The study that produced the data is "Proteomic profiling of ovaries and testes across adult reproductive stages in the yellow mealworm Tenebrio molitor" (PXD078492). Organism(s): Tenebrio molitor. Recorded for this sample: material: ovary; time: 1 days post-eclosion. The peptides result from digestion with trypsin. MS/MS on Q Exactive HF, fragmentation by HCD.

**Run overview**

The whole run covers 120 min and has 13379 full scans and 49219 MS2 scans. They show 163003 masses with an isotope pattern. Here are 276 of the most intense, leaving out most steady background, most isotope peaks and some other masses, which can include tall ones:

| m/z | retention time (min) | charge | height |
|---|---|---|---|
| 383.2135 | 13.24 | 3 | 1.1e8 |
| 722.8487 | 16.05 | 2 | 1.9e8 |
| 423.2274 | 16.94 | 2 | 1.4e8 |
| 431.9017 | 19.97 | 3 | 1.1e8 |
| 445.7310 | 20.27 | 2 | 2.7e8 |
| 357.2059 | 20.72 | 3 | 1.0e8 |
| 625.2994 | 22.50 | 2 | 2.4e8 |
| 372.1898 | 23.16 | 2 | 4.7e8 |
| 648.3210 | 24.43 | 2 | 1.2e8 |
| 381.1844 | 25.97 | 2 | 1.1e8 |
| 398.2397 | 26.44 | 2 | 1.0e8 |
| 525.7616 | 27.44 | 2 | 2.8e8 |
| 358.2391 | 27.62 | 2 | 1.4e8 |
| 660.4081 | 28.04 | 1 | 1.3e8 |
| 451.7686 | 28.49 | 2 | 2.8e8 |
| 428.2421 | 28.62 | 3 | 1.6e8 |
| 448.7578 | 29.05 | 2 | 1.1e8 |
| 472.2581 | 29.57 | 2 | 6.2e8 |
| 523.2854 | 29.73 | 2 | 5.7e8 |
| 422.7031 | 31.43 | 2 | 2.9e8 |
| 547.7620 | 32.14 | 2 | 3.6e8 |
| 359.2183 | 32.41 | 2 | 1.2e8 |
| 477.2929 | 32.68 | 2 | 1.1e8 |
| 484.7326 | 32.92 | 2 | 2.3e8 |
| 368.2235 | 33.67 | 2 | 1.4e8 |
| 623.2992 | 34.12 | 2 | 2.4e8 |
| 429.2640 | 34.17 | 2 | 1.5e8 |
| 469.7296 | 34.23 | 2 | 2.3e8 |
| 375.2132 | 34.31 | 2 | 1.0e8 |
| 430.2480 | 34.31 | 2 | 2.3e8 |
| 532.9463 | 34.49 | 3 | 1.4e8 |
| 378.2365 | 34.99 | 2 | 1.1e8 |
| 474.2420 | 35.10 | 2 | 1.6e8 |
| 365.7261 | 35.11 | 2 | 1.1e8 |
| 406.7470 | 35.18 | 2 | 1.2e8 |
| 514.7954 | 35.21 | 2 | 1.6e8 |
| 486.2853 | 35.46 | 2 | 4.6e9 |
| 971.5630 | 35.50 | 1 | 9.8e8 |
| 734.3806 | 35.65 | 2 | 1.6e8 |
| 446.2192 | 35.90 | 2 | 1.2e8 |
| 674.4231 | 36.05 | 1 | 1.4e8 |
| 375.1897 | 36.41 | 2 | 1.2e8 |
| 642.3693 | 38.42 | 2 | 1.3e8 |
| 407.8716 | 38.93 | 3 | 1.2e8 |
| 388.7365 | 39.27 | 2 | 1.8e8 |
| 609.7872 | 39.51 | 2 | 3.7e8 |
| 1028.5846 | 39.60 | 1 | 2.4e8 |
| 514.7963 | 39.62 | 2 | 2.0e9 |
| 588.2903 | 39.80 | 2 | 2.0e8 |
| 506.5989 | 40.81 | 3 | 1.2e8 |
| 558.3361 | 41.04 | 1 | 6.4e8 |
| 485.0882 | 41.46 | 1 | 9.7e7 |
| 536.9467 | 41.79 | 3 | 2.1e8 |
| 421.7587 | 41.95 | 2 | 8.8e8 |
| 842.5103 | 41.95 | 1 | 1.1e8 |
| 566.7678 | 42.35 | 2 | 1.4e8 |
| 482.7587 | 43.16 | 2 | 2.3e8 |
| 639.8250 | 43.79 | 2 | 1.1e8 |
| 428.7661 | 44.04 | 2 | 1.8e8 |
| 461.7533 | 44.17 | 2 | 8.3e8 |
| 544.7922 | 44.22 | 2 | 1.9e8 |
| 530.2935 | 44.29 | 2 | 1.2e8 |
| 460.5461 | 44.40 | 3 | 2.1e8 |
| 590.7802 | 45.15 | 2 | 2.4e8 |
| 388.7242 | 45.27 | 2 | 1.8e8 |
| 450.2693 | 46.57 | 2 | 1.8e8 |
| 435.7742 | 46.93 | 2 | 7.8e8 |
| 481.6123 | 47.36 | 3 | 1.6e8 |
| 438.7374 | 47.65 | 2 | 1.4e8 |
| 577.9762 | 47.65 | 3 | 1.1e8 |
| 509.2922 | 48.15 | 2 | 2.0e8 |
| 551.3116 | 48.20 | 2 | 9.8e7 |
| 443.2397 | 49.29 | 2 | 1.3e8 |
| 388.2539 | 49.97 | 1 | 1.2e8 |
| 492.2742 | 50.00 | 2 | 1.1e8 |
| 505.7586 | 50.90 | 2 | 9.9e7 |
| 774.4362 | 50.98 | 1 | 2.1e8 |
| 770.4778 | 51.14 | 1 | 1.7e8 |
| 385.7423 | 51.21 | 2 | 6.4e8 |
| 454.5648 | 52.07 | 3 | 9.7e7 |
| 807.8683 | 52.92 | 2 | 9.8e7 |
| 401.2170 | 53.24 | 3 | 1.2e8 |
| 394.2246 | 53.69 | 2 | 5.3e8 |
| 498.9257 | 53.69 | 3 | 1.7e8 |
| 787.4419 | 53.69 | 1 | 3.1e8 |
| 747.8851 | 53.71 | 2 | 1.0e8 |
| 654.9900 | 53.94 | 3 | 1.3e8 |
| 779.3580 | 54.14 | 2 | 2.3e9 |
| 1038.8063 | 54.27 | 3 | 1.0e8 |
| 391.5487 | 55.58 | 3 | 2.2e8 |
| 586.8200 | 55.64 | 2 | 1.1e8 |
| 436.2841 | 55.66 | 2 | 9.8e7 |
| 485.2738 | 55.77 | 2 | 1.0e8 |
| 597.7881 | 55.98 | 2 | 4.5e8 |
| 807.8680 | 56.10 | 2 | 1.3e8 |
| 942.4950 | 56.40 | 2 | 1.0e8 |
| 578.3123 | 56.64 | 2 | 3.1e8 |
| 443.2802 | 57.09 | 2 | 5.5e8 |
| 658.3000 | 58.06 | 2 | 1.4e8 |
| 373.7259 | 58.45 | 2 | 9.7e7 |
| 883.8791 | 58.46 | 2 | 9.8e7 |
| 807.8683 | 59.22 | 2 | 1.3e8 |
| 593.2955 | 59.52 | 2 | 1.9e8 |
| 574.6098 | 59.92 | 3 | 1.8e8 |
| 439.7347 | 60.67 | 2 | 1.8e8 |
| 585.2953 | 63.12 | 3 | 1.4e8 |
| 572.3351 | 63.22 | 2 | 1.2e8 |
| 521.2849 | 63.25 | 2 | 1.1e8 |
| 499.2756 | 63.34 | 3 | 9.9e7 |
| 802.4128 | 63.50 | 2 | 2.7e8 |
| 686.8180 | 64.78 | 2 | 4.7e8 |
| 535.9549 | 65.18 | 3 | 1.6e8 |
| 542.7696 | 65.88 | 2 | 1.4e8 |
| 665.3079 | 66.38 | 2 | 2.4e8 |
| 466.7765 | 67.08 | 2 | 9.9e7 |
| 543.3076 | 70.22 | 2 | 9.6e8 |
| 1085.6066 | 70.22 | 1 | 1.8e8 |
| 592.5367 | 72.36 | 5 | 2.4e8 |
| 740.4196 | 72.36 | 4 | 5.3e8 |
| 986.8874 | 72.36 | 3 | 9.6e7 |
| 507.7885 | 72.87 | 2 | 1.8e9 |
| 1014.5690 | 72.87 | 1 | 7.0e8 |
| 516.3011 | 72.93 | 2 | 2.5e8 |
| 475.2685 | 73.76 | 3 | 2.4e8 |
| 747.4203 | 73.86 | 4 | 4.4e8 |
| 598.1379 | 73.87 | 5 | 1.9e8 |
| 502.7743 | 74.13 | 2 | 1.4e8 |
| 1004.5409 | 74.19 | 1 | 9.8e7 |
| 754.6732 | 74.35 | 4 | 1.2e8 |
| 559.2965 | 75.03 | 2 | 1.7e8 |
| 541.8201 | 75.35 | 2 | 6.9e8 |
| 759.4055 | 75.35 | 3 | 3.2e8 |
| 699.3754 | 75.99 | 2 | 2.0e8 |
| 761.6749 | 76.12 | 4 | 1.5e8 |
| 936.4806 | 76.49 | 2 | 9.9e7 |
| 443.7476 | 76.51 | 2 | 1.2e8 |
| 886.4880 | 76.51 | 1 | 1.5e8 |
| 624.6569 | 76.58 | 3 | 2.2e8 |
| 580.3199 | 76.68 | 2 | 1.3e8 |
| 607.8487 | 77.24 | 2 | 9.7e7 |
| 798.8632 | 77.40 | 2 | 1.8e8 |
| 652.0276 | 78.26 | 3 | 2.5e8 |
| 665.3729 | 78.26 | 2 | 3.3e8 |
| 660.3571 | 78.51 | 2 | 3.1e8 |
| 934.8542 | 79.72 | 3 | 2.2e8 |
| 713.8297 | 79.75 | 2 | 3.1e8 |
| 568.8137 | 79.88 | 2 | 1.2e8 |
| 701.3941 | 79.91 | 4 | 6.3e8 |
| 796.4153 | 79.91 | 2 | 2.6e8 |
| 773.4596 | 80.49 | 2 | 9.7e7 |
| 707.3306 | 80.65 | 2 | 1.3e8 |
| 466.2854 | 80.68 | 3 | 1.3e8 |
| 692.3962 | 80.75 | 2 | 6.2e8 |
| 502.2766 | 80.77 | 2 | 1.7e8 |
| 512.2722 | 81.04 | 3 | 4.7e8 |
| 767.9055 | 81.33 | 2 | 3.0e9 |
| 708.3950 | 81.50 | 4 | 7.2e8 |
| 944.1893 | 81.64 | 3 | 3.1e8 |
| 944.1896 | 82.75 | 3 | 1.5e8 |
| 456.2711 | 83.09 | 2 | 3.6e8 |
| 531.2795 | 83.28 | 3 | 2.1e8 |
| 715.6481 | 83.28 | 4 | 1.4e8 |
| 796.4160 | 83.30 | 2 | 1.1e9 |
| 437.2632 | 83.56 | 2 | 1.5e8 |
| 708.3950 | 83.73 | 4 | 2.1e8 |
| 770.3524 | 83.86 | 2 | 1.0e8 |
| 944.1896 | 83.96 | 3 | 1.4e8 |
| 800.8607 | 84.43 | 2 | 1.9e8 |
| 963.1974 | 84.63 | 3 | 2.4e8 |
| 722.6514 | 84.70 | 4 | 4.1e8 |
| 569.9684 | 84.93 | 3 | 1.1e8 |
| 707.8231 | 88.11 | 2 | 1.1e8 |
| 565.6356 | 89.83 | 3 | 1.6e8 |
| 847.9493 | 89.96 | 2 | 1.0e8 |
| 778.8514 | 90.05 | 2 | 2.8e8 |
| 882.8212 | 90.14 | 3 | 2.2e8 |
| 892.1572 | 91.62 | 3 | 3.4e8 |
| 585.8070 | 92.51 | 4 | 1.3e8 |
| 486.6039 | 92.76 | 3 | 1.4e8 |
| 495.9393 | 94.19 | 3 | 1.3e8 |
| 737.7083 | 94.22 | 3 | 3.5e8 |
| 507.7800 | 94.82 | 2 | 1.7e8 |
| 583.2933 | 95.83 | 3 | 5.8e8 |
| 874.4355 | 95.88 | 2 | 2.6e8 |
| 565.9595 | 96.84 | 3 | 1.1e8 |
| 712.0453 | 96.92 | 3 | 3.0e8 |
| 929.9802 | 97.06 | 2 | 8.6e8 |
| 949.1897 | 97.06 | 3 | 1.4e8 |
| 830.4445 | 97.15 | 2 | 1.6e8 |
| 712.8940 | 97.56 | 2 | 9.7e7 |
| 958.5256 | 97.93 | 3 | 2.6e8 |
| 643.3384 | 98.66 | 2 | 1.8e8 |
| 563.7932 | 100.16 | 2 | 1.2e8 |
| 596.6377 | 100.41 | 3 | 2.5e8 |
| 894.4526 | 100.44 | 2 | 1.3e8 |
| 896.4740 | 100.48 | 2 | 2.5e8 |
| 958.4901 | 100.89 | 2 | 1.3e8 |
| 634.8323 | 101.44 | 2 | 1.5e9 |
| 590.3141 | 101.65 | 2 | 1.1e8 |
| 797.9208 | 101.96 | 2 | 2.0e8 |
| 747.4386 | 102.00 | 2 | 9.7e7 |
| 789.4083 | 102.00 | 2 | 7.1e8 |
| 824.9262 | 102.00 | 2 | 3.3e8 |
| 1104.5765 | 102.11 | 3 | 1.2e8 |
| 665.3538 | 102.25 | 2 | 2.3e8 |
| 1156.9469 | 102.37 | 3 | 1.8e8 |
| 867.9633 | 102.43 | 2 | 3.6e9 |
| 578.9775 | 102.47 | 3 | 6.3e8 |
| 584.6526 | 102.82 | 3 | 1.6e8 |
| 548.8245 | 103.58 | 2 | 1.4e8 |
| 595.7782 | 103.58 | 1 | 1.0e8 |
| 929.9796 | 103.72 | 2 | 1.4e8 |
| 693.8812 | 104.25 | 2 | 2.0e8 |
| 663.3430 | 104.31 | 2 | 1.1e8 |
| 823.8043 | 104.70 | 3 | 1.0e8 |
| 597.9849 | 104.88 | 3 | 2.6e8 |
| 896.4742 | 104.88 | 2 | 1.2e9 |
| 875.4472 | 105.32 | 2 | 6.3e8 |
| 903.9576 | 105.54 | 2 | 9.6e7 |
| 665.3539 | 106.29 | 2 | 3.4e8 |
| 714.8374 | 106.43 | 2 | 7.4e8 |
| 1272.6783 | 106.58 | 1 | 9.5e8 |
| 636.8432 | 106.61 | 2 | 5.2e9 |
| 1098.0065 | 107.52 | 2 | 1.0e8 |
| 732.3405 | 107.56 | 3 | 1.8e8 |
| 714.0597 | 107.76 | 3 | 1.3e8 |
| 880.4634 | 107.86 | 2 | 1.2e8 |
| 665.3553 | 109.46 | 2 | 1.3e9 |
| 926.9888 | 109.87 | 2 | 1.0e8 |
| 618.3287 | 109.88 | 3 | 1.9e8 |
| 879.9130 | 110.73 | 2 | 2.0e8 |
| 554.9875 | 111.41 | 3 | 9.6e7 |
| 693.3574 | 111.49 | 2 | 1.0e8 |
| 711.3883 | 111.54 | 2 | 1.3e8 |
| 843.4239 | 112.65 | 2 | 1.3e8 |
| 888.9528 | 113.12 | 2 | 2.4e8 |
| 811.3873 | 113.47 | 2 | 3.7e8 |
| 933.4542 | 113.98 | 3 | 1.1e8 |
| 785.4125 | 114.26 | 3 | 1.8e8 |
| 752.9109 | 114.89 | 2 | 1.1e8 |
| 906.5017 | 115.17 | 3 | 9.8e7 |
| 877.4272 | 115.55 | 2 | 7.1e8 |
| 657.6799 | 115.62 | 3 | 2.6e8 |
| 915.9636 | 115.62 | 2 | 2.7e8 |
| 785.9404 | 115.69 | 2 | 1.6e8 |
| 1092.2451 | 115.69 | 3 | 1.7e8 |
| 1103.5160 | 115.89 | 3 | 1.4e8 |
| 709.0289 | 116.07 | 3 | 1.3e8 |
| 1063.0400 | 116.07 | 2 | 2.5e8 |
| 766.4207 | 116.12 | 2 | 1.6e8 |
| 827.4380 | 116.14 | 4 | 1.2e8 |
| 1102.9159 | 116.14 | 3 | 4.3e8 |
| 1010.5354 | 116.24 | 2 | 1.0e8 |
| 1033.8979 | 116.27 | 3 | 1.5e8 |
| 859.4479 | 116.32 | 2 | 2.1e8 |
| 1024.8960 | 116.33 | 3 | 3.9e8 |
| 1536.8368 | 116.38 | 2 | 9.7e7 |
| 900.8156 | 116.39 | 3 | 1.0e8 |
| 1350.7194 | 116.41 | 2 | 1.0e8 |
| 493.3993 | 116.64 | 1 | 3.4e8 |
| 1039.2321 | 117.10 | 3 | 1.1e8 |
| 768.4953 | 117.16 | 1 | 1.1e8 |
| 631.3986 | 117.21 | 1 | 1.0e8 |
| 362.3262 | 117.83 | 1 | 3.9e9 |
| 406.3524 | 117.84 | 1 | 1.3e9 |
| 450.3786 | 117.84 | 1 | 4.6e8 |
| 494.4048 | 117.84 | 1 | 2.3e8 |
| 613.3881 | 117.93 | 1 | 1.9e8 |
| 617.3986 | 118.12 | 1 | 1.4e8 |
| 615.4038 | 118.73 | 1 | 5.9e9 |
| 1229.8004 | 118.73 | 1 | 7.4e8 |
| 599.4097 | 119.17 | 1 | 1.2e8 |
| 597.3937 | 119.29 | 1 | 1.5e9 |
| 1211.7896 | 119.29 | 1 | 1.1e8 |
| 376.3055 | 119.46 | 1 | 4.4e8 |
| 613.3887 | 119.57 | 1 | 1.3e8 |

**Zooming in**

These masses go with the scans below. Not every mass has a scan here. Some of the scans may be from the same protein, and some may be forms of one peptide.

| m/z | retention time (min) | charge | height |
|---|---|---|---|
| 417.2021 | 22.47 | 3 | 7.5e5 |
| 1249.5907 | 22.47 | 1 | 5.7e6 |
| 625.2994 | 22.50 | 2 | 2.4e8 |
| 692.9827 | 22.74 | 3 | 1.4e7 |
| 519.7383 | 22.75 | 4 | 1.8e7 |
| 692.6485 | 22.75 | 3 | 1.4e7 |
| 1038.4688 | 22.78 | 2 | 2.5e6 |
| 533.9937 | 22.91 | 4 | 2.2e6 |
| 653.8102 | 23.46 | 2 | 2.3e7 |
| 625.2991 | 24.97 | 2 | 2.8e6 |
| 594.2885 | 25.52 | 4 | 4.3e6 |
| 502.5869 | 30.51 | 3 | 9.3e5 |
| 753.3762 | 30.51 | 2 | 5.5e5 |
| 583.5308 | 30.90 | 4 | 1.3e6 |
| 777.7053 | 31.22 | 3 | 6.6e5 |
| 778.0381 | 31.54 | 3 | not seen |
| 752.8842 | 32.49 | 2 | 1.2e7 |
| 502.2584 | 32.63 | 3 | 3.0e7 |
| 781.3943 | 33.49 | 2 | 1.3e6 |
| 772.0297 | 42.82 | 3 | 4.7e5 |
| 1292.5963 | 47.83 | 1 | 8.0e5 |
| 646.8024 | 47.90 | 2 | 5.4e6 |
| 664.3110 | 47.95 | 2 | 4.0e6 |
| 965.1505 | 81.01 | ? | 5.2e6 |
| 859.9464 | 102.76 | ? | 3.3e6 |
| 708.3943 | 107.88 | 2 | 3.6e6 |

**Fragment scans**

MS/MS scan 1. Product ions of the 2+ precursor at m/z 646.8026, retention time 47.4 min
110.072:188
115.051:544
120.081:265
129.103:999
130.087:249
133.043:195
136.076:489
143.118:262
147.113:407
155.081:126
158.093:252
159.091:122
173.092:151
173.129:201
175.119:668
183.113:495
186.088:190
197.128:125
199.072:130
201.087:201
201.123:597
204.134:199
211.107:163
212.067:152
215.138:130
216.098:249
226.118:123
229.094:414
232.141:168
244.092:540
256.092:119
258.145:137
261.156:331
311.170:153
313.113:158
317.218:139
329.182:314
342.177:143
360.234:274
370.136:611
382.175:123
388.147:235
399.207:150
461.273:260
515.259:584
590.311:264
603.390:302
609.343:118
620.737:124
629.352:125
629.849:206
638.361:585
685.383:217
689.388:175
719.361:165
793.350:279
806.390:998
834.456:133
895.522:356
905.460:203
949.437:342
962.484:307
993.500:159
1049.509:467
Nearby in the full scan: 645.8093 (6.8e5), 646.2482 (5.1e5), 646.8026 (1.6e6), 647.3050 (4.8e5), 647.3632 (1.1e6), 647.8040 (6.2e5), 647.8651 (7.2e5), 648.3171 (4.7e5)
Explained peaks:
147.113  y1
261.156  y2
461.273  y4
590.311  y5
719.361  y6
806.390  y7
905.460  y8
962.484  y9
1049.509  y10
115.051  b1
244.092  b2
388.147  b4
129.103  y1-18
130.087  y1-17
313.113  b3-18
370.136  b4-18
216.098  a2
Peptide: (carb)-AESGVSEESLNK - 90%
Source protein: Uncharacterized protein (GEV33_006798, A0A8J6HLZ5)

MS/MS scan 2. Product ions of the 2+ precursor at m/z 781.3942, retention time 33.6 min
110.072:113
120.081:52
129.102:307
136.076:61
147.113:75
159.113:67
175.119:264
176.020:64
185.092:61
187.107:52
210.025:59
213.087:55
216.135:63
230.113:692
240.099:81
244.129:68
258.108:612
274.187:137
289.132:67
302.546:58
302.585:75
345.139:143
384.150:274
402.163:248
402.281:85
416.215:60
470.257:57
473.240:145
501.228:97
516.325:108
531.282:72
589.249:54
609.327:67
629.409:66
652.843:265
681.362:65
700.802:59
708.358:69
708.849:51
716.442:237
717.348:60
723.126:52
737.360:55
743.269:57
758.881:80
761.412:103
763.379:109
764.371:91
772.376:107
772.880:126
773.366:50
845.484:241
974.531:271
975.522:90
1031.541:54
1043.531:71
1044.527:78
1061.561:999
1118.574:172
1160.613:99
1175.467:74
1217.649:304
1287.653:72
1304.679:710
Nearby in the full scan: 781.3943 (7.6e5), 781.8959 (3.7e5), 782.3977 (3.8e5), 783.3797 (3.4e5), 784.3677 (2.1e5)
Explained peaks:
175.119  y1
274.187  y2
402.281  y3
516.325  y4
629.409  y5
716.442  y6
845.484  y7
974.531  y8
1061.561  y9
531.282  y9^2+
1217.649  y11
609.327  y11^2+
1304.679  y12
652.843  y12^2+
258.108  b2
345.139  b3
402.163  b4
501.228  b5
1044.527  y9-17
1287.653  y12-17
708.358  y13-18^2+
708.849  y13-17^2+
240.099  b2-18
384.150  b4-18
230.113  a2
772.880  p-17^2+
159.113  internal VS-28
187.107  internal VS
244.129  internal SGV
Peptide: (cam)-AESGVSEESLNKVR - 55%; alternatively AE(cam)SGVSEESLNKVR - 15%
Source protein: Uncharacterized protein (GEV33_006798, A0A8J6HLZ5), if the peptide is right

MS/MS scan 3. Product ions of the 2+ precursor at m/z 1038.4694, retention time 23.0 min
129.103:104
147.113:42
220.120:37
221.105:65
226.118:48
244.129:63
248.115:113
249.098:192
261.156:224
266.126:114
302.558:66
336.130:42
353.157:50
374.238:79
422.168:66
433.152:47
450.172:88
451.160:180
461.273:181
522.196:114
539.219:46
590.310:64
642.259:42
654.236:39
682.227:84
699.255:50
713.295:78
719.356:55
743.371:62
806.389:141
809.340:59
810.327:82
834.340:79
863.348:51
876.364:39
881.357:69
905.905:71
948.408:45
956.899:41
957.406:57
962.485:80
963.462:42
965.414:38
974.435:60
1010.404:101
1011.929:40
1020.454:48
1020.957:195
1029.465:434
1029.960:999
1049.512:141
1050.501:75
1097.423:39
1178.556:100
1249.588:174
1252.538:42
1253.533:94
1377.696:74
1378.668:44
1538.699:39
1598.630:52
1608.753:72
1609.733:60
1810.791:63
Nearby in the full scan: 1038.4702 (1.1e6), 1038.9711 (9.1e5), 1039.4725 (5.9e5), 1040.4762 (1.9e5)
Compared with scan 1, this peptide measures about 783.33 Da heavier. Recurring here: scan 1's y1, y2, y4, y5, y6, y7, y9 and y10.
Explained peaks:
147.113  y1
261.156  y2
374.238  y3
461.273  y4
590.310  y5
719.356  y6
806.389  y7
962.485  y9
1049.512  y10
1178.556  y11
1249.588  y12
1377.696  y13
1608.753  y15
1810.791  y17
905.905  y17^2+
974.435  y18^2+
266.126  b2
353.157  b3
539.219  b5
699.255  b6
965.414  b18^2+
129.103  y1-18
244.129  y2-17
248.115  b2-18
249.098  b2-17
336.130  b3-17
450.172  b4-18
451.160  b4-17
522.196  b5-17
682.227  b6-17
809.340  b7-18
810.327  b7-17
881.357  b8-17
1010.404  b9-17
1097.423  b10-17
1252.538  b12-18
1253.533  b12-17
1598.630  b15-17
956.899  b18-17^2+
1029.465  p-18^2+
1029.960  p-17^2+
957.406  b18-17^2+ iso1
Peptide: QHSDAC(cam)KAESGVSEESLNK - 99%
Source protein: Uncharacterized protein (GEV33_006798, A0A8J6HLZ5)

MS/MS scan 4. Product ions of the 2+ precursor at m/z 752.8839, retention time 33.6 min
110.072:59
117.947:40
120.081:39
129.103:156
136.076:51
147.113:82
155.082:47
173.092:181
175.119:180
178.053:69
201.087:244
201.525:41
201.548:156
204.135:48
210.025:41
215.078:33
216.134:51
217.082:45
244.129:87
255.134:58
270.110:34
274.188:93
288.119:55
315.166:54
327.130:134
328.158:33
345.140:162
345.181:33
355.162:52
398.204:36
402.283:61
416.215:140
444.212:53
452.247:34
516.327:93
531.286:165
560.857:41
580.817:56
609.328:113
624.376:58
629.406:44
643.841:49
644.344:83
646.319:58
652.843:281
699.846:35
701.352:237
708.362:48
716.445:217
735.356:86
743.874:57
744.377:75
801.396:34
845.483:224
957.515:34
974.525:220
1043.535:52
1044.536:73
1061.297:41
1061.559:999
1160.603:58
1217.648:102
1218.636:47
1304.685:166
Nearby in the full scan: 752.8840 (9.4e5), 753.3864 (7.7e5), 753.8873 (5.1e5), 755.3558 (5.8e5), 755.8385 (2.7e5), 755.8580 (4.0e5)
Explained peaks:
175.119  y1
274.188  y2
402.283  y3
516.327  y4
629.406  y5
716.445  y6
845.483  y7
974.525  y8
1061.559  y9
531.286  y9^2+
580.817  y10^2+
1217.648  y11
609.328  y11^2+
1304.685  y12
652.843  y12^2+
201.087  b2
288.119  b3
345.140  b4
444.212  b5
1044.536  y9-17
643.841  y12-18^2+
708.362  y13-18^2+
270.110  b3-18
327.130  b4-18
173.092  a2
416.215  a5
743.874  p-18^2+
744.377  p-17^2+
217.082  internal ES
244.129  internal SGV
315.166  internal SLN
Peptide: AESGVSEESLNKVR - 99%
Source protein: Uncharacterized protein (GEV33_006798, A0A8J6HLZ5)

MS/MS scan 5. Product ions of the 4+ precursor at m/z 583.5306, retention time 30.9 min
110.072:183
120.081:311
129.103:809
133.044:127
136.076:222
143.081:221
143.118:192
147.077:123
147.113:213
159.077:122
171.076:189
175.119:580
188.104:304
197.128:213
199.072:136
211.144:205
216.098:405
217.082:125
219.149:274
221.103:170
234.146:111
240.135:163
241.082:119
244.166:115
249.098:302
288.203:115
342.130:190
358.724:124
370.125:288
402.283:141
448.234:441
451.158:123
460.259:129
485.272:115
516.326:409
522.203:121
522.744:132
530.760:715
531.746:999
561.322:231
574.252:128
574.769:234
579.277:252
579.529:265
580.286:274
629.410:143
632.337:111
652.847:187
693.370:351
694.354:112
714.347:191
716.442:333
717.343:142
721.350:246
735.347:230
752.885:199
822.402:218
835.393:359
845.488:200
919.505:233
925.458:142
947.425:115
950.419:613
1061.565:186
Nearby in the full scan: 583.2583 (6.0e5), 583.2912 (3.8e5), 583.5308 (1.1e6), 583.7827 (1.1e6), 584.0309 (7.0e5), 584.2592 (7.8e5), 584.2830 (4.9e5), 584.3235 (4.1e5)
Against scan 3, the neutral mass is about 255.17 Da heavier. Shifted by that mass: that scan's y1 to 402.283 (y3 here), y2 to 516.326 (y4 here), y3 to 629.410 (y5 here), y4 to 716.442 (y6 here), y5 to 845.488 (y7 here).
Explained peaks:
175.119  y1
402.283  y3
516.326  y4
629.410  y5
716.442  y6
358.724  y6^2+
845.488  y7
1061.565  y9
652.847  y12^2+
752.885  y14^2+
249.098  b2-17
451.158  b4-17
579.277  p-17^4+
110.072  imm. H
133.044  imm. C(cam)
579.529  p-17^4+ iso1
Peptide: QHSDAC(cam)KAESGVSEESLNKVR - 90%
Source protein: Uncharacterized protein (GEV33_006798, A0A8J6HLZ5)

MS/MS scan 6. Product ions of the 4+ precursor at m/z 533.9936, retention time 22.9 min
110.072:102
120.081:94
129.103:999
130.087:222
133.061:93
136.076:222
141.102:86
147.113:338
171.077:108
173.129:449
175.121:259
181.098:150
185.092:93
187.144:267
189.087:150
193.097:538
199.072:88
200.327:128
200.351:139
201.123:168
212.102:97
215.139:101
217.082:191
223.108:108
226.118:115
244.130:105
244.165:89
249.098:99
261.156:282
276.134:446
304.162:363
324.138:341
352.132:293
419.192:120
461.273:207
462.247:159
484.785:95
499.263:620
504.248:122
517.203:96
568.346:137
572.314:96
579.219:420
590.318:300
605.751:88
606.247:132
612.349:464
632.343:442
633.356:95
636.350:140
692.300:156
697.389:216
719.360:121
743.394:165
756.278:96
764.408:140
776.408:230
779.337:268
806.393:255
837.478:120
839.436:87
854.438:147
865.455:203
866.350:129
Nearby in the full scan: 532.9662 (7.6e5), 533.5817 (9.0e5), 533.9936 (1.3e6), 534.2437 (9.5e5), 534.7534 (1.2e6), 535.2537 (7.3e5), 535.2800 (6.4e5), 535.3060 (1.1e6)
Explained peaks:
147.113  y1
261.156  y2
461.273  y4
590.318  y5
719.360  y6
806.393  y7
756.278  b6
129.103  y1-18
130.087  y1-17
244.130  y2-17
572.314  y5-18
249.098  b2-17
579.219  b5-17
605.751  b11-18^2+
606.247  b11-17^2+
110.072  imm. H
Peptide: QHSD(cam)AC(cam)KAESGVSEESLNK - 15%; alternatively QH(cam)SDAC(cam)KAESGVSEESLNK - 10%; alternatively (cam)-QHSDAC(cam)KAESGVSEESLNK - 10%
Source protein: Uncharacterized protein (GEV33_006798, A0A8J6HLZ5), if the peptide is right

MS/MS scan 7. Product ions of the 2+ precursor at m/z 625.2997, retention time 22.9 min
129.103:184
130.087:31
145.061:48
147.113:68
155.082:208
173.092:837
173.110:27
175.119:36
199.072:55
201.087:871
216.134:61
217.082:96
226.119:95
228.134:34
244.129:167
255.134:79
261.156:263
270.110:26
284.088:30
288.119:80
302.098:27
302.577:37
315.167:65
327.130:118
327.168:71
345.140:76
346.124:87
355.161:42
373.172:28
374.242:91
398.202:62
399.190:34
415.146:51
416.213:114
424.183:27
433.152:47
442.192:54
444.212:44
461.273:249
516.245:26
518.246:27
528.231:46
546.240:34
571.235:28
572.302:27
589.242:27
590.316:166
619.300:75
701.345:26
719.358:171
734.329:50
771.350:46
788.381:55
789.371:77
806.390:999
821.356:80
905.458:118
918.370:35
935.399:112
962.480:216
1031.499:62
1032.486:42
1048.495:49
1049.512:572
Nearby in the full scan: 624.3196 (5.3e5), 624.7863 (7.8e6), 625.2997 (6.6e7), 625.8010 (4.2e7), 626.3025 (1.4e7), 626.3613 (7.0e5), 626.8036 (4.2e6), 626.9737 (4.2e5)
Compared with scan 1, the neutral mass is about 43.01 Da lighter. Shared peaks include that scan's y2, y4, y5, y6, y7, y8, y9 and y10. Shifted by that mass: scan 1's b2 to 201.087, b4 to 345.140.
Explained peaks:
147.113  y1
261.156  y2
374.242  y3
461.273  y4
590.316  y5
719.358  y6
806.390  y7
905.458  y8
962.480  y9
1049.512  y10
201.087  b2
288.119  b3
345.140  b4
444.212  b5
129.103  y1-18
130.087  y1-17
244.129  y2-17
572.302  y5-18
701.345  y6-18
788.381  y7-18
789.371  y7-17
1031.499  y10-18
1032.486  y10-17
270.110  b3-18
327.130  b4-18
173.092  a2
416.213  a5
145.061  internal SG
199.072  internal ES-18
217.082  internal ES
228.134  internal LN
315.167  internal SLN
346.124  internal SEE
373.172  internal ESGV
Peptide: AESGVSEESLNK - 99%
Source protein: Uncharacterized protein (GEV33_006798, A0A8J6HLZ5)

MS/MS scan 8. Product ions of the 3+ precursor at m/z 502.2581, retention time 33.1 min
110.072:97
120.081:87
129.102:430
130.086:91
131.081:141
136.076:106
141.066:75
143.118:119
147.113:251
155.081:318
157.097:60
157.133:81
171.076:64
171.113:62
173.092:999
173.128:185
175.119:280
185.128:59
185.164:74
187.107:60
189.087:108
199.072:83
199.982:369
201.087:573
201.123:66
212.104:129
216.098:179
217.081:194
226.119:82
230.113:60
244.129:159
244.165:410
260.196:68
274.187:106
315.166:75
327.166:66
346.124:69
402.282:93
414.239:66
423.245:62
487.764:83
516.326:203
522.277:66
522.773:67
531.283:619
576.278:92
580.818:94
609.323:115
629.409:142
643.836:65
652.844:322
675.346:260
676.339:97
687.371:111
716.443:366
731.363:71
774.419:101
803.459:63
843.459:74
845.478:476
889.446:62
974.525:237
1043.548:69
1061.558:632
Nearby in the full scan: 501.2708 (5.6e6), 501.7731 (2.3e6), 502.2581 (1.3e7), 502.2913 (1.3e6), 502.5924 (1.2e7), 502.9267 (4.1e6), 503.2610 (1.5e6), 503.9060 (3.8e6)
Same neutral mass as scan 4, in a different charge state. Recurring here: scan 4's y6, y7, y8, y9, y9^2+, y10^2+, y11^2+ and y12^2+.
Explained peaks:
175.119  y1
274.187  y2
402.282  y3
516.326  y4
629.409  y5
716.443  y6
845.478  y7
423.245  y7^2+
974.525  y8
487.764  y8^2+
1061.558  y9
531.283  y9^2+
580.818  y10^2+
609.323  y11^2+
652.844  y12^2+
201.087  b2
414.239  y7-18^2+
1043.548  y9-18
522.277  y9-18^2+
522.773  y9-17^2+
643.836  y12-18^2+
173.092  a2
129.102  internal GV-28
157.097  internal GV
173.128  internal SL-28
187.107  internal VS
189.087  internal ES-28
199.072  internal ES-18
201.123  internal SL
217.081  internal ES
226.119  internal SGV-18
244.129  internal SGV
315.166  internal SLN
346.124  internal SEE
Peptide: AESGVSEESLNKVR - 99%
Source protein: Uncharacterized protein (GEV33_006798, A0A8J6HLZ5)

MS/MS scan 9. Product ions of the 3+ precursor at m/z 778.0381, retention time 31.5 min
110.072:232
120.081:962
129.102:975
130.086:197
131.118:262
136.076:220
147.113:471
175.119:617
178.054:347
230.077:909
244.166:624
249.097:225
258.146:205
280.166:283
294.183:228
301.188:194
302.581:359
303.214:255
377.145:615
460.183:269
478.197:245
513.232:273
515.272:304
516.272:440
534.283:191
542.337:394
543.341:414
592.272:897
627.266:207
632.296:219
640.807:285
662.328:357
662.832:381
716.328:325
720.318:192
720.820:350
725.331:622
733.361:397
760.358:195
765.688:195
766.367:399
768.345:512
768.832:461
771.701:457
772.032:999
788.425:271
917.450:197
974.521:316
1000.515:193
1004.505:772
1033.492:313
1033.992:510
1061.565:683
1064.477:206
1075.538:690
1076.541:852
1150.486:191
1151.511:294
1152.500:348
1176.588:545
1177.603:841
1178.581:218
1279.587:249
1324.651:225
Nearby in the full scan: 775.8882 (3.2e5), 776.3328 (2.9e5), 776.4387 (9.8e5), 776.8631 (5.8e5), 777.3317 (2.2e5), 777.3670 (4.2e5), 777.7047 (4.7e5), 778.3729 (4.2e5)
Explained peaks:
175.119  y1
974.521  y8
1061.565  y9
1033.492  y19^2+
249.097  b2-17
627.266  b12-17^2+
771.701  p-18^3+
772.032  p-17^3+
110.072  imm. H
1033.992  y19^2+ iso1
Peptide: QHSDAC(cam)KAESGVSEESLNKVR picked at isotope +1 - 60%
Source protein: Uncharacterized protein (GEV33_006798, A0A8J6HLZ5), if the peptide is right

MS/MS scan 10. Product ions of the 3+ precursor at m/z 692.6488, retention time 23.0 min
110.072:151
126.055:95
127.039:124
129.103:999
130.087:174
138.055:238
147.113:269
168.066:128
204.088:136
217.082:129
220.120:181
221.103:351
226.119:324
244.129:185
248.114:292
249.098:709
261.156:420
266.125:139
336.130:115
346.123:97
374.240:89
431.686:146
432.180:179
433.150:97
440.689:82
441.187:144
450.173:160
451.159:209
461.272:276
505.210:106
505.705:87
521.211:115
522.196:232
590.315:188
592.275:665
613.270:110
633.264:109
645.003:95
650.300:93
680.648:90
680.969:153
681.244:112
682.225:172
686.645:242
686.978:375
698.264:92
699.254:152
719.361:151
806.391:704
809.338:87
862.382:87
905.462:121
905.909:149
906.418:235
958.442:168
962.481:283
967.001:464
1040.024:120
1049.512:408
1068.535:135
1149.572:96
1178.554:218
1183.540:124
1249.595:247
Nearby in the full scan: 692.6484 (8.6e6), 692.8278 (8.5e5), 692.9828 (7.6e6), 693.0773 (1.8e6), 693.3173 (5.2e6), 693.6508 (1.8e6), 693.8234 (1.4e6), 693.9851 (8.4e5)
The same neutral mass as scan 3, in a different charge state and at about the same time. The peaks in common include that scan's y5, y6, y7, y9, y10, y11, y12 and y17^2+.
Explained peaks:
147.113  y1
261.156  y2
374.240  y3
461.272  y4
590.315  y5
719.361  y6
806.391  y7
905.462  y8
962.481  y9
1049.512  y10
1178.554  y11
1249.595  y12
905.909  y17^2+
266.125  b2
699.254  b6
129.103  y1-18
130.087  y1-17
244.129  y2-17
248.114  b2-18
249.098  b2-17
336.130  b3-17
450.173  b4-18
451.159  b4-17
521.211  b5-18
522.196  b5-17
681.244  b6-18
682.225  b6-17
809.338  b7-18
440.689  b8-18^2+
441.187  b8-17^2+
505.210  b9-18^2+
505.705  b9-17^2+
686.645  p-18^3+
686.978  p-17^3+
217.082  internal ES
346.123  internal SEE
110.072  imm. H
906.418  y17^2+ iso1
Peptide: QHSDAC(cam)KAESGVSEESLNK - 99%
Source protein: Uncharacterized protein (GEV33_006798, A0A8J6HLZ5)

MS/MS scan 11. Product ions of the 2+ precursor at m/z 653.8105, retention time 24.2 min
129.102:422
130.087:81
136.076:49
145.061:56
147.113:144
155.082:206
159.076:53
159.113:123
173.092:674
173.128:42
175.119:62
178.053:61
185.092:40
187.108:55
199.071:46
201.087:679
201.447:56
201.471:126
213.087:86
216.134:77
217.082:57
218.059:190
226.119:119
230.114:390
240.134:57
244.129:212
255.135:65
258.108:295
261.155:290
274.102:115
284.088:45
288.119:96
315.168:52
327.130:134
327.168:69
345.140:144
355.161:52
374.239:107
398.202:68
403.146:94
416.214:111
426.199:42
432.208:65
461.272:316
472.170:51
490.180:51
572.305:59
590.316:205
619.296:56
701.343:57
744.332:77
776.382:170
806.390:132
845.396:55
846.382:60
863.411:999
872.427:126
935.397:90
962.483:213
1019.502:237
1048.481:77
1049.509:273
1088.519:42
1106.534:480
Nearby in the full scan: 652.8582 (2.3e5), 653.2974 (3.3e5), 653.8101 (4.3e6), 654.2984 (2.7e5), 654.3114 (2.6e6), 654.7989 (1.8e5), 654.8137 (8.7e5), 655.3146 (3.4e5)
Relative to scan 7, this peptide measures about 57.02 Da heavier. Shared peaks include that scan's b2, b3, b4, y1, y2, y3, y4 and y5. Shifted by that mass: that scan's y6 to 776.382, y7 to 863.411, y8 to 962.483, y9 to 1019.502, y10 to 1106.534.
Explained peaks:
147.113  y1
261.155  y2
374.239  y3
461.272  y4
590.316  y5
776.382  y6
863.411  y7
432.208  y7^2+
962.483  y8
1019.502  y9
1106.534  y10
201.087  b2
288.119  b3
345.140  b4
129.102  y1-18
130.087  y1-17
244.129  y2-17
572.305  y5-18
845.396  y7-18
846.382  y7-17
1088.519  y10-18
327.130  b4-18
426.199  b5-18
173.092  a2
145.061  internal SG
159.113  internal VS-28
187.108  internal VS
199.071  internal ES-18
217.082  internal ES
274.102  internal SE(cam)
315.168  internal SLN
403.146  internal SE(cam)E
490.180  internal SE(cam)ES
Peptide: AESGVSE(cam)ESLNK - 75%
Source protein: Uncharacterized protein (GEV33_006798, A0A8J6HLZ5), if the peptide is right

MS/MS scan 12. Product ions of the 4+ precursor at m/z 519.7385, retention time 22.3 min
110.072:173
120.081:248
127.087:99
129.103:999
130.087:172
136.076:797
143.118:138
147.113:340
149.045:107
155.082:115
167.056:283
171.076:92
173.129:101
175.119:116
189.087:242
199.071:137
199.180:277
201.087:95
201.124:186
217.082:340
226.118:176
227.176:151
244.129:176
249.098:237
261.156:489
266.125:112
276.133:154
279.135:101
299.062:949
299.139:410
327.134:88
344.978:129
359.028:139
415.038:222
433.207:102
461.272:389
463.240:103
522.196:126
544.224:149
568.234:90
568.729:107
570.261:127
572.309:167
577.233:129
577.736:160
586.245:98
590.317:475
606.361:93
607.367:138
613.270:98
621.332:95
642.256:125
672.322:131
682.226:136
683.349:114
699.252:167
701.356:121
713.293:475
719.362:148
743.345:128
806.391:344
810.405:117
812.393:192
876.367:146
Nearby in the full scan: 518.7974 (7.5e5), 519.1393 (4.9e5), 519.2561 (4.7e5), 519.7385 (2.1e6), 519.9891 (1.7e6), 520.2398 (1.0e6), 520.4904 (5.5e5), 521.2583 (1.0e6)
The same neutral mass as scan 10, in a different charge state. The peaks in common include scan 10's b2, b6, y1, y2, y4, y5, y6 and y7.
Explained peaks:
147.113  y1
261.156  y2
461.272  y4
590.317  y5
719.362  y6
806.391  y7
266.125  b2
699.252  b6
586.245  b11^2+
568.234  b16^3+
129.103  y1-18
130.087  y1-17
244.129  y2-17
572.309  y5-18
249.098  b2-17
522.196  b5-17
682.226  b6-17
577.233  b11-18^2+
577.736  b11-17^2+
110.072  imm. H
Peptide: QHSDAC(cam)KAESGVSEESLNK - 99%
Source protein: Uncharacterized protein (GEV33_006798, A0A8J6HLZ5)

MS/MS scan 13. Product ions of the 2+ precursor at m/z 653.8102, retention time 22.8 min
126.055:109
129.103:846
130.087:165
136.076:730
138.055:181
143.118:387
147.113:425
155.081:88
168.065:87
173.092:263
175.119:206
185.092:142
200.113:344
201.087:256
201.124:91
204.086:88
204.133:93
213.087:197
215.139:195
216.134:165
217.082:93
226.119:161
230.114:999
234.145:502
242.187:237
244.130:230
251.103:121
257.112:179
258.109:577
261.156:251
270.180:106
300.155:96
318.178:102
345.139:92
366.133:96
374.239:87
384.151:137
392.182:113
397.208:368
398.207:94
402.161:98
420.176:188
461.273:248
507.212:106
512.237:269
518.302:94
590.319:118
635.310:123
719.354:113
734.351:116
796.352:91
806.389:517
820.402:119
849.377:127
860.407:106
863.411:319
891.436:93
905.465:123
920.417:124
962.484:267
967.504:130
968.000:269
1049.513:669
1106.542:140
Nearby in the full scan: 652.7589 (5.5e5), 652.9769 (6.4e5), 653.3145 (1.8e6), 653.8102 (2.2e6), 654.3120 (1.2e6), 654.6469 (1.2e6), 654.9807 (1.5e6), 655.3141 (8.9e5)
Compared with scan 7, the neutral mass is about 57.02 Da heavier. Shared peaks include scan 7's y3, y4, y5, y6, y7, y8, y9 and y10. Moved by the same mass: scan 7's b2 to 258.109, b3 to 345.139, b4 to 402.161.
Explained peaks:
147.113  y1
261.156  y2
374.239  y3
461.273  y4
590.319  y5
719.354  y6
806.389  y7
905.465  y8
962.484  y9
1049.513  y10
258.109  b2
345.139  b3
402.161  b4
129.103  y1-18
130.087  y1-17
244.130  y2-17
384.151  b4-18
230.114  a2
Peptide: (cam)-AESGVSEESLNK - 55%; alternatively AE(cam)SGVSEESLNK - 20%
Source protein: Uncharacterized protein (GEV33_006798, A0A8J6HLZ5), if the peptide is right

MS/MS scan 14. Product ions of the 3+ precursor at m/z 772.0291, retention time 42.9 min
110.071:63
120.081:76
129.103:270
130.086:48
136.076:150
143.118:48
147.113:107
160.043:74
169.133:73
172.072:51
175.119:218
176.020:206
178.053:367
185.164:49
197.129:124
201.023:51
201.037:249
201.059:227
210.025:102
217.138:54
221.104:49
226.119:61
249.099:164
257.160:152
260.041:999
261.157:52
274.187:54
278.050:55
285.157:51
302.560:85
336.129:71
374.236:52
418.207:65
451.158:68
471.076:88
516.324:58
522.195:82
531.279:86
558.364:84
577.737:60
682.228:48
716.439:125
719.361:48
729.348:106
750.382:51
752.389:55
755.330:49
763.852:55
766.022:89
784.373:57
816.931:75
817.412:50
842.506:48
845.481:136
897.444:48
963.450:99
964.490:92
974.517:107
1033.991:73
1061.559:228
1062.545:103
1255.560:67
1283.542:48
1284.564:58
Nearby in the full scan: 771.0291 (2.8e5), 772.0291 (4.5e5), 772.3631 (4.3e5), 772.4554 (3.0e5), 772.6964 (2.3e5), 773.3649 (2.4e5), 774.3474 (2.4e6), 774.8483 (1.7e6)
Against scan 5, the neutral mass is about 17.03 Da lighter. Recurring here: that scan's y1, y4, y6, y7 and y9.
Explained peaks:
175.119  y1
274.187  y2
516.324  y4
716.439  y6
845.481  y7
974.517  y8
1061.559  y9
531.279  y9^2+
816.931  y15^2+
249.099  b2
336.129  b3
451.158  b4
522.195  b5
682.228  b6
577.737  b11^2+
257.160  y2-17
221.104  a2
766.022  p-18^3+
110.071  imm. H
Peptide: (pyro)-QHSDAC(cam)KAESGVSEESLNKVR - 99%
Source protein: Uncharacterized protein (GEV33_006798, A0A8J6HLZ5)

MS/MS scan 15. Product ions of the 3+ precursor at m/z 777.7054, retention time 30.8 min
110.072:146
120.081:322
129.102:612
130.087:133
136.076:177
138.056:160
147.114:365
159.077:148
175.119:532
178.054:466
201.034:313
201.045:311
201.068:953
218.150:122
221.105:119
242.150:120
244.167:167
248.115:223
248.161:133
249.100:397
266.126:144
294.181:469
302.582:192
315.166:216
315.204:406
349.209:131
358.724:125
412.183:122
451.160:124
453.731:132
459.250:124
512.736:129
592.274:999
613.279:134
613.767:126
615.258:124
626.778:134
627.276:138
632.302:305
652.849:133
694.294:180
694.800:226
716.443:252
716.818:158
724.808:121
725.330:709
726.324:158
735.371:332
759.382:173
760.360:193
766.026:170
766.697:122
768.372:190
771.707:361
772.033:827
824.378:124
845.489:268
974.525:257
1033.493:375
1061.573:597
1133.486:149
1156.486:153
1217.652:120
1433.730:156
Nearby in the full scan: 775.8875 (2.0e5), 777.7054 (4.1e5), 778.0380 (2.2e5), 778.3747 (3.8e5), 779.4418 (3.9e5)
Same neutral mass as scan 5, in a different charge state and at about the same time. The peaks in common include scan 5's y1, y6, y6^2+, y7, y9 and y12^2+.
Explained peaks:
175.119  y1
315.204  y5^2+
716.443  y6
358.724  y6^2+
845.489  y7
974.525  y8
1061.573  y9
1217.652  y11
652.849  y12^2+
1433.730  y13
1033.493  y19^2+
266.126  b2
248.115  b2-18
249.100  b2-17
451.160  b4-17
626.778  b12-18^2+
627.276  b12-17^2+
771.707  p-18^3+
772.033  p-17^3+
315.166  internal SLN
110.072  imm. H
Peptide: QHSDAC(cam)KAESGVSEESLNKVR - 99%
Source protein: Uncharacterized protein (GEV33_006798, A0A8J6HLZ5)

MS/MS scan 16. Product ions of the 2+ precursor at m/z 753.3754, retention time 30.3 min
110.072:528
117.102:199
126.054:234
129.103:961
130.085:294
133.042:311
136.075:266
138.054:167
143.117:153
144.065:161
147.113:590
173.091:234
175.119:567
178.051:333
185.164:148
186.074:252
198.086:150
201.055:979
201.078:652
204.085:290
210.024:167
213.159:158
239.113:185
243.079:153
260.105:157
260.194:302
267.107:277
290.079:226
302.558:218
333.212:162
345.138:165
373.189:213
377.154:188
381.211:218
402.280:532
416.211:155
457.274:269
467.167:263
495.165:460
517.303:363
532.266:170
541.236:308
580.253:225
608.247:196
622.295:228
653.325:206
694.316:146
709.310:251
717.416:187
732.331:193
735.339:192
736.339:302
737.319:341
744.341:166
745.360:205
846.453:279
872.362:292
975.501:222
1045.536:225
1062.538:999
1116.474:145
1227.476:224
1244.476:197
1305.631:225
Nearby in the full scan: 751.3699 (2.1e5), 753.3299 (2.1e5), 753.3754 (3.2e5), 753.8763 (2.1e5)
Against scan 4, this peptide measures about 0.98 Da heavier. Recurring here: that scan's b4, y1 and y3. Shifted by that mass: scan 4's y4 to 517.303, y6 to 717.416, y7 to 846.453, y8 to 975.501, y9 to 1062.538.
Explained peaks:
175.119  y1
402.280  y3
517.303  y4
717.416  y6
846.453  y7
975.501  y8
1062.538  y9
1305.631  y12
653.325  y12^2+
345.138  b4
173.091  a2
Peptide: AESGVSEESLN(deam)KVR - 98%
Source protein: Uncharacterized protein (GEV33_006798, A0A8J6HLZ5)

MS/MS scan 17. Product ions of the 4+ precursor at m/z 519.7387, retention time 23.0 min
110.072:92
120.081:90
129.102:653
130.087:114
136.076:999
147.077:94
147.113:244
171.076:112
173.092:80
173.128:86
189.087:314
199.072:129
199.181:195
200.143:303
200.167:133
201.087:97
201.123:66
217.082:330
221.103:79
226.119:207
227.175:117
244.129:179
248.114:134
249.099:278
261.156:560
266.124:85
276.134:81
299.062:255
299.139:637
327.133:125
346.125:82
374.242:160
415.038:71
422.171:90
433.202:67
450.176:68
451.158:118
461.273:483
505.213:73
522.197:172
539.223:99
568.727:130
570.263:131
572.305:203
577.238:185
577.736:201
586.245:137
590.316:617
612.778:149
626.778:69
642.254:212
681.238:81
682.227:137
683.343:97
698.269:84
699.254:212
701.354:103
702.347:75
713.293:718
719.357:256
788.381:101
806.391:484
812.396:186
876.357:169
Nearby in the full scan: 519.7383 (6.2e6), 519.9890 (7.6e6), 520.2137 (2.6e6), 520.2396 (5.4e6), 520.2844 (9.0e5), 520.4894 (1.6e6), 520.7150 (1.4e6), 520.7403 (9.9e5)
Same precursor as scan 12. Recurring here: scan 12's b6, b11^2+, y1, y2, y4, y5, y6 and y7.
Explained peaks:
147.113  y1
261.156  y2
374.242  y3
461.273  y4
590.316  y5
719.357  y6
806.391  y7
266.124  b2
539.223  b5
699.254  b6
586.245  b11^2+
129.102  y1-18
130.087  y1-17
244.129  y2-17
572.305  y5-18
701.354  y6-18
788.381  y7-18
248.114  b2-18
249.099  b2-17
450.176  b4-18
451.158  b4-17
522.197  b5-17
681.238  b6-18
682.227  b6-17
505.213  b9-18^2+
577.238  b11-18^2+
577.736  b11-17^2+
626.778  b12-18^2+
173.092  internal AE-28
173.128  internal SL-28
189.087  internal ES-28
199.072  internal ES-18
201.087  internal AE
201.123  internal SL
217.082  internal ES
346.125  internal SEE
110.072  imm. H
Peptide: QHSDAC(cam)KAESGVSEESLNK - 99%
Source protein: Uncharacterized protein (GEV33_006798, A0A8J6HLZ5)

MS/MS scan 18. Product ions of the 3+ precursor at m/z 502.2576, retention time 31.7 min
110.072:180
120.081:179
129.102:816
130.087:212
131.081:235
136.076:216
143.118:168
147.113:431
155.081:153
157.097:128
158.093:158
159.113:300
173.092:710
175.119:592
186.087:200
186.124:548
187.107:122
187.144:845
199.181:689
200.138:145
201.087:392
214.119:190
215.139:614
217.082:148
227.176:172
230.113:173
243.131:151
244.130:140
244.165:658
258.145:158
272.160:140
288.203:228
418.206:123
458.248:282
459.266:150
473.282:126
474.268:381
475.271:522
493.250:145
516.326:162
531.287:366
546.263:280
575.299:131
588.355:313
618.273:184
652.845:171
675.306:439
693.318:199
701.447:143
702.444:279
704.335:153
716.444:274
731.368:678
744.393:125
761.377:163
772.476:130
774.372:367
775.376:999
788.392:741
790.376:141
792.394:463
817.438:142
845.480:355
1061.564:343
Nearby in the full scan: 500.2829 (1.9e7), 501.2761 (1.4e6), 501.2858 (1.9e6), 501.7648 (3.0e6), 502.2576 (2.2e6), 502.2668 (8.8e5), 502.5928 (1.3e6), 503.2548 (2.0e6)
The same precursor as scan 8. Recurring here: scan 8's b2, y1, y4, y6, y7, y9, y9^2+ and y12^2+.
Explained peaks:
175.119  y1
516.326  y4
716.444  y6
845.480  y7
1061.564  y9
531.287  y9^2+
652.845  y12^2+
201.087  b2
158.093  y1-17
173.092  a2
Peptide: AESGVSEESLNKVR - 90%
Source protein: Uncharacterized protein (GEV33_006798, A0A8J6HLZ5)

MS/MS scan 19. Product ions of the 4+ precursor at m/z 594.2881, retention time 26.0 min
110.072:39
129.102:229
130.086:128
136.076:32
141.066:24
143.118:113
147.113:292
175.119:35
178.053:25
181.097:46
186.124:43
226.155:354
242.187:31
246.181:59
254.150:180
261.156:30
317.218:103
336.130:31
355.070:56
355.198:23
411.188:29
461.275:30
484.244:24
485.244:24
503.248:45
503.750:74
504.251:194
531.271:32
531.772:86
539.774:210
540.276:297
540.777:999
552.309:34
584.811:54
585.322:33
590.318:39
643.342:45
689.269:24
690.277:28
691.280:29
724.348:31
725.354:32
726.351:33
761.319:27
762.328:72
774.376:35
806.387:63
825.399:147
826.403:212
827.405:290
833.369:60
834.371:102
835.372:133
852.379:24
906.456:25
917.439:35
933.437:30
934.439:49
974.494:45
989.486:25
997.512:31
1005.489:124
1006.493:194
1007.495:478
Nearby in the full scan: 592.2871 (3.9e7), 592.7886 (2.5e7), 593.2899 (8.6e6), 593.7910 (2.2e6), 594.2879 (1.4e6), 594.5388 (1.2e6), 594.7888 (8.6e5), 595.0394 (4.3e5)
Explained peaks:
147.113  y1
261.156  y2
461.275  y4
590.318  y5
806.387  y7
242.187  b2
129.102  y1-18
130.086  y1-17
110.072  imm. H
Peptide: LKQH(cam)SDAC(cam)KAESGVSEESLNK - 10%; alternatively LKQHSDAC(cam)KAE(cam)SGVSEESLNK - 10%; alternatively LKQHSD(cam)AC(cam)KAESGVSEESLNK - 5%
Source protein: Uncharacterized protein (GEV33_006798, A0A8J6HLZ5), if the peptide is right

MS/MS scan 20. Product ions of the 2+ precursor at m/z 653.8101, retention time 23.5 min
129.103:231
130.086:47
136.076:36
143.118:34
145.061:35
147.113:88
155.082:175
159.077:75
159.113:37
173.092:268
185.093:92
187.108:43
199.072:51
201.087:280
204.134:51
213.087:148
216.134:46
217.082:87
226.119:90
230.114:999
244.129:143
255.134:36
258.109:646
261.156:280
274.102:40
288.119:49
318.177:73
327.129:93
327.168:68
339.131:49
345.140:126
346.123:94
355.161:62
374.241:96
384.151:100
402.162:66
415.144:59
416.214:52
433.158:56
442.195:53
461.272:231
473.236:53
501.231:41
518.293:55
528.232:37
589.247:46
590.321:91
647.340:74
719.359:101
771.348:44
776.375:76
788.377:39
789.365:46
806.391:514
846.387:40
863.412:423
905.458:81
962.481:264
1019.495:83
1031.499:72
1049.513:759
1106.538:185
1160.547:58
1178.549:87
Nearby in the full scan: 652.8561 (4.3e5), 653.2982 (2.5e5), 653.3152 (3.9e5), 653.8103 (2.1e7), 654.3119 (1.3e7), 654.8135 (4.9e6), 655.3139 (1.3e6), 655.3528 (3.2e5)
Against scan 7, this peptide measures about 57.02 Da heavier. Recurring here: that scan's y3, y4, y5, y6, y7, y8, y9 and y10. Shifted by that mass: scan 7's b2 to 258.109, b3 to 345.140, b4 to 402.162, b5 to 501.231.
Explained peaks:
147.113  y1
261.156  y2
374.241  y3
461.272  y4
590.321  y5
719.359  y6
806.391  y7
905.458  y8
962.481  y9
1049.513  y10
1178.549  y11
258.109  b2
345.140  b3
402.162  b4
501.231  b5
129.103  y1-18
130.086  y1-17
244.129  y2-17
788.377  y7-18
789.365  y7-17
1031.499  y10-18
1160.547  y11-18
327.129  b3-18
384.151  b4-18
230.114  a2
473.236  a5
145.061  internal SG
159.113  internal VS-28
187.108  internal VS
199.072  internal ES-18
217.082  internal ES
274.102  internal ESG
346.123  internal SEE
433.158  internal SEES
Peptide: (cam)-AESGVSEESLNK - 80%
Source protein: Uncharacterized protein (GEV33_006798, A0A8J6HLZ5), if the peptide is right

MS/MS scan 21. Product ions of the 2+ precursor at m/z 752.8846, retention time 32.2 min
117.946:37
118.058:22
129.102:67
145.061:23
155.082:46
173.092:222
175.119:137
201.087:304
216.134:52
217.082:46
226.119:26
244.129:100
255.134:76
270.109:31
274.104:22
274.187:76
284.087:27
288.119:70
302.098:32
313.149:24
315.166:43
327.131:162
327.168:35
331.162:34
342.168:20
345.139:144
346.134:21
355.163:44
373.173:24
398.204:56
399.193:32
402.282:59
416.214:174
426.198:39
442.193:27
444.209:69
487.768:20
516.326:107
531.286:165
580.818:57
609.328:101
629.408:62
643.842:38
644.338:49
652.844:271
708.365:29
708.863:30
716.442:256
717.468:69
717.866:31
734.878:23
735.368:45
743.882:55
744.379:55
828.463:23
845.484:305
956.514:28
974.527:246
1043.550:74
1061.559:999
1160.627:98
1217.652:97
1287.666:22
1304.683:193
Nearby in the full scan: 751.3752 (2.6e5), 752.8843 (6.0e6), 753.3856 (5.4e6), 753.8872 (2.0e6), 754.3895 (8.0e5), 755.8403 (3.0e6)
Same precursor as scan 4. Recurring here: that scan's y8, y9, y9^2+, y10^2+, y11, y11^2+, y12 and y12^2+.
Explained peaks:
175.119  y1
274.187  y2
402.282  y3
516.326  y4
629.408  y5
716.442  y6
845.484  y7
974.527  y8
487.768  y8^2+
1061.559  y9
531.286  y9^2+
1160.627  y10
580.818  y10^2+
1217.652  y11
609.328  y11^2+
1304.683  y12
652.844  y12^2+
201.087  b2
288.119  b3
345.139  b4
444.209  b5
828.463  y7-17
956.514  y8-18
1043.550  y9-18
1287.666  y12-17
643.842  y12-18^2+
708.365  y13-18^2+
270.109  b3-18
327.131  b4-18
426.198  b5-18
173.092  a2
416.214  a5
743.882  p-18^2+
145.061  internal SG
217.082  internal ES
226.119  internal SGV-18
244.129  internal SGV
274.104  internal ESG
315.166  internal SLN
331.162  internal SGVS
373.173  internal ESGV
644.338  y12-18^2+ iso1
708.863  y13-18^2+ iso1
744.379  p-18^2+ iso1
Peptide: AESGVSEESLNKVR - 99%
Source protein: Uncharacterized protein (GEV33_006798, A0A8J6HLZ5)

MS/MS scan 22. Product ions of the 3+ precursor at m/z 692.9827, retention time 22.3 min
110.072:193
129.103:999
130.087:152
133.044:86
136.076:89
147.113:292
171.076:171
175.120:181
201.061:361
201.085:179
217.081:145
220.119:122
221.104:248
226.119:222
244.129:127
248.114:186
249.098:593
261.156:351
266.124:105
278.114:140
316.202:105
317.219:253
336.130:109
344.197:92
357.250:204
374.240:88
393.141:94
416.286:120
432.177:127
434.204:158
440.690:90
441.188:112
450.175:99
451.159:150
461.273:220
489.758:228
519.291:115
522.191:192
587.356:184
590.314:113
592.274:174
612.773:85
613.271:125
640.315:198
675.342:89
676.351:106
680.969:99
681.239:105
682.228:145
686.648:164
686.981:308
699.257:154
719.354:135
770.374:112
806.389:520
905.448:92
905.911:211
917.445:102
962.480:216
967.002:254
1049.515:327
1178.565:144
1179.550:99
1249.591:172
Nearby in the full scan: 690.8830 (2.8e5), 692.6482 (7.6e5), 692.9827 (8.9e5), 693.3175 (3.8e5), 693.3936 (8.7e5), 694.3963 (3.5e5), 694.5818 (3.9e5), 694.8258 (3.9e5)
Explained peaks:
147.113  y1
261.156  y2
374.240  y3
461.273  y4
590.314  y5
719.354  y6
806.389  y7
905.448  y8
962.480  y9
1049.515  y10
1178.565  y11
1249.591  y12
905.911  y17^2+
266.124  b2
699.257  b6
129.103  y1-18
130.087  y1-17
244.129  y2-17
248.114  b2-18
249.098  b2-17
336.130  b3-17
450.175  b4-18
451.159  b4-17
522.191  b5-17
681.239  b6-18
682.228  b6-17
440.690  b8-18^2+
441.188  b8-17^2+
686.648  p-18^3+
686.981  p-17^3+
217.081  internal ES
110.072  imm. H
133.044  imm. C(cam)
Peptide: QHSDAC(cam)KAESGVSEESLNK picked at isotope +1 - 99%
Source protein: Uncharacterized protein (GEV33_006798, A0A8J6HLZ5)

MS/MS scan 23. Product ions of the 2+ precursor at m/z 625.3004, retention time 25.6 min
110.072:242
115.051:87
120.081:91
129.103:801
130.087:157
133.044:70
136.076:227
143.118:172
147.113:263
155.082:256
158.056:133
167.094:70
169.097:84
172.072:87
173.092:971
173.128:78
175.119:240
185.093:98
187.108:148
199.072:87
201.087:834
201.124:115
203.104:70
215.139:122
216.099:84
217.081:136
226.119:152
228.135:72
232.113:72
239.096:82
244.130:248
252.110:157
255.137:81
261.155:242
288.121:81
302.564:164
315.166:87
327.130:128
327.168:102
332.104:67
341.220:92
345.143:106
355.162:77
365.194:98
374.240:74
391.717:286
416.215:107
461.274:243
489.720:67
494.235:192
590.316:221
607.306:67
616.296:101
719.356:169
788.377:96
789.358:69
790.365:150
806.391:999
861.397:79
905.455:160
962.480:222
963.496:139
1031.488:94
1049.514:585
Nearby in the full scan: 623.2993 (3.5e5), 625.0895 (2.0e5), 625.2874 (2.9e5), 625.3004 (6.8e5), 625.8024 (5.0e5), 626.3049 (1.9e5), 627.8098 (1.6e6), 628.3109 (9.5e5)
The same precursor as scan 7, but 3 min later. The peaks in common include that scan's y3, y4, y5, y6, y7, y8, y9 and y10.
Explained peaks:
147.113  y1
261.155  y2
374.240  y3
461.274  y4
590.316  y5
719.356  y6
806.391  y7
905.455  y8
962.480  y9
1049.514  y10
201.087  b2
288.121  b3
345.143  b4
129.103  y1-18
130.087  y1-17
244.130  y2-17
788.377  y7-18
789.358  y7-17
327.130  b4-18
173.092  a2
616.296  p-18^2+
169.097  internal VS-18
173.128  internal SL-28
187.108  internal VS
199.072  internal ES-18
201.124  internal SL
217.081  internal ES
228.135  internal LN
315.166  internal SLN
Peptide: AESGVSEESLNK - 99%
Source protein: Uncharacterized protein (GEV33_006798, A0A8J6HLZ5)

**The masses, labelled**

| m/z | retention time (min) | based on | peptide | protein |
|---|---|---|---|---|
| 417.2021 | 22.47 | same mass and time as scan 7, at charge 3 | AESGVSEESLNK | Uncharacterized protein (A0A8J6HLZ5) |
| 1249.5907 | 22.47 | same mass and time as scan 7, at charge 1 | AESGVSEESLNK | Uncharacterized protein (A0A8J6HLZ5) |
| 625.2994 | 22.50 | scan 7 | AESGVSEESLNK | Uncharacterized protein (A0A8J6HLZ5) |
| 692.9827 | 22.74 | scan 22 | QHSDAC(cam)KAESGVSEESLNK picked at isotope +1 | Uncharacterized protein (A0A8J6HLZ5) |
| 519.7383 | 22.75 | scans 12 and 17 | QHSDAC(cam)KAESGVSEESLNK | Uncharacterized protein (A0A8J6HLZ5) |
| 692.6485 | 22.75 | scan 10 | QHSDAC(cam)KAESGVSEESLNK | Uncharacterized protein (A0A8J6HLZ5) |
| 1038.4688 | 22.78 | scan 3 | QHSDAC(cam)KAESGVSEESLNK | Uncharacterized protein (A0A8J6HLZ5) |
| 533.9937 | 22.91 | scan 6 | QHSD(cam)AC(cam)KAESGVSEESLNK (only a guess) | Uncharacterized protein (A0A8J6HLZ5), if the peptide is right |
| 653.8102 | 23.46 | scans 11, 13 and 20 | (cam)-AESGVSEESLNK (uncertain) | Uncharacterized protein (A0A8J6HLZ5), if the peptide is right |
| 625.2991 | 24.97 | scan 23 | AESGVSEESLNK | Uncharacterized protein (A0A8J6HLZ5) |
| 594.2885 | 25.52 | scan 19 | LKQH(cam)SDAC(cam)KAESGVSEESLNK (only a guess) | Uncharacterized protein (A0A8J6HLZ5), if the peptide is right |
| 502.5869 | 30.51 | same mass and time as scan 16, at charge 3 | AESGVSEESLN(deam)KVR | Uncharacterized protein (A0A8J6HLZ5) |
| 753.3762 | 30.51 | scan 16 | AESGVSEESLN(deam)KVR | Uncharacterized protein (A0A8J6HLZ5) |
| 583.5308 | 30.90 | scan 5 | QHSDAC(cam)KAESGVSEESLNKVR | Uncharacterized protein (A0A8J6HLZ5) |
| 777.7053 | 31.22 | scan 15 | QHSDAC(cam)KAESGVSEESLNKVR | Uncharacterized protein (A0A8J6HLZ5) |
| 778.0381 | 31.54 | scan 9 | QHSDAC(cam)KAESGVSEESLNKVR picked at isotope +1 (uncertain) | Uncharacterized protein (A0A8J6HLZ5), if the peptide is right |
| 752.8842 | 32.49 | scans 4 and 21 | AESGVSEESLNKVR | Uncharacterized protein (A0A8J6HLZ5) |
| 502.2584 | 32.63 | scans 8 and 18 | AESGVSEESLNKVR | Uncharacterized protein (A0A8J6HLZ5) |
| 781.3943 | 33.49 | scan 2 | (cam)-AESGVSEESLNKVR (uncertain) | Uncharacterized protein (A0A8J6HLZ5), if the peptide is right |
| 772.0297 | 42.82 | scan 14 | (pyro)-QHSDAC(cam)KAESGVSEESLNKVR | Uncharacterized protein (A0A8J6HLZ5) |
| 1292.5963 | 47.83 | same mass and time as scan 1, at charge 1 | (carb)-AESGVSEESLNK | Uncharacterized protein (A0A8J6HLZ5) |
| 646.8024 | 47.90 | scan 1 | (carb)-AESGVSEESLNK | Uncharacterized protein (A0A8J6HLZ5) |
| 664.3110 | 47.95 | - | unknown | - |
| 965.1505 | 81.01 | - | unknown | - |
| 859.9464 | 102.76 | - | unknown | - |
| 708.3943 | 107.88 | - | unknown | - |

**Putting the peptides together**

- Scans 1, 3, 4, 5, 7, 8, 10, 12, 14, 15, 16, 17, 18, 21, 22 and 23: 4 peptides of Uncharacterized protein (GEV33_006798, A0A8J6HLZ5). These scans cover residues 259-279 of its 358 residues. Scans 2, 6, 9, 11, 13, 19 and 20 may belong here too.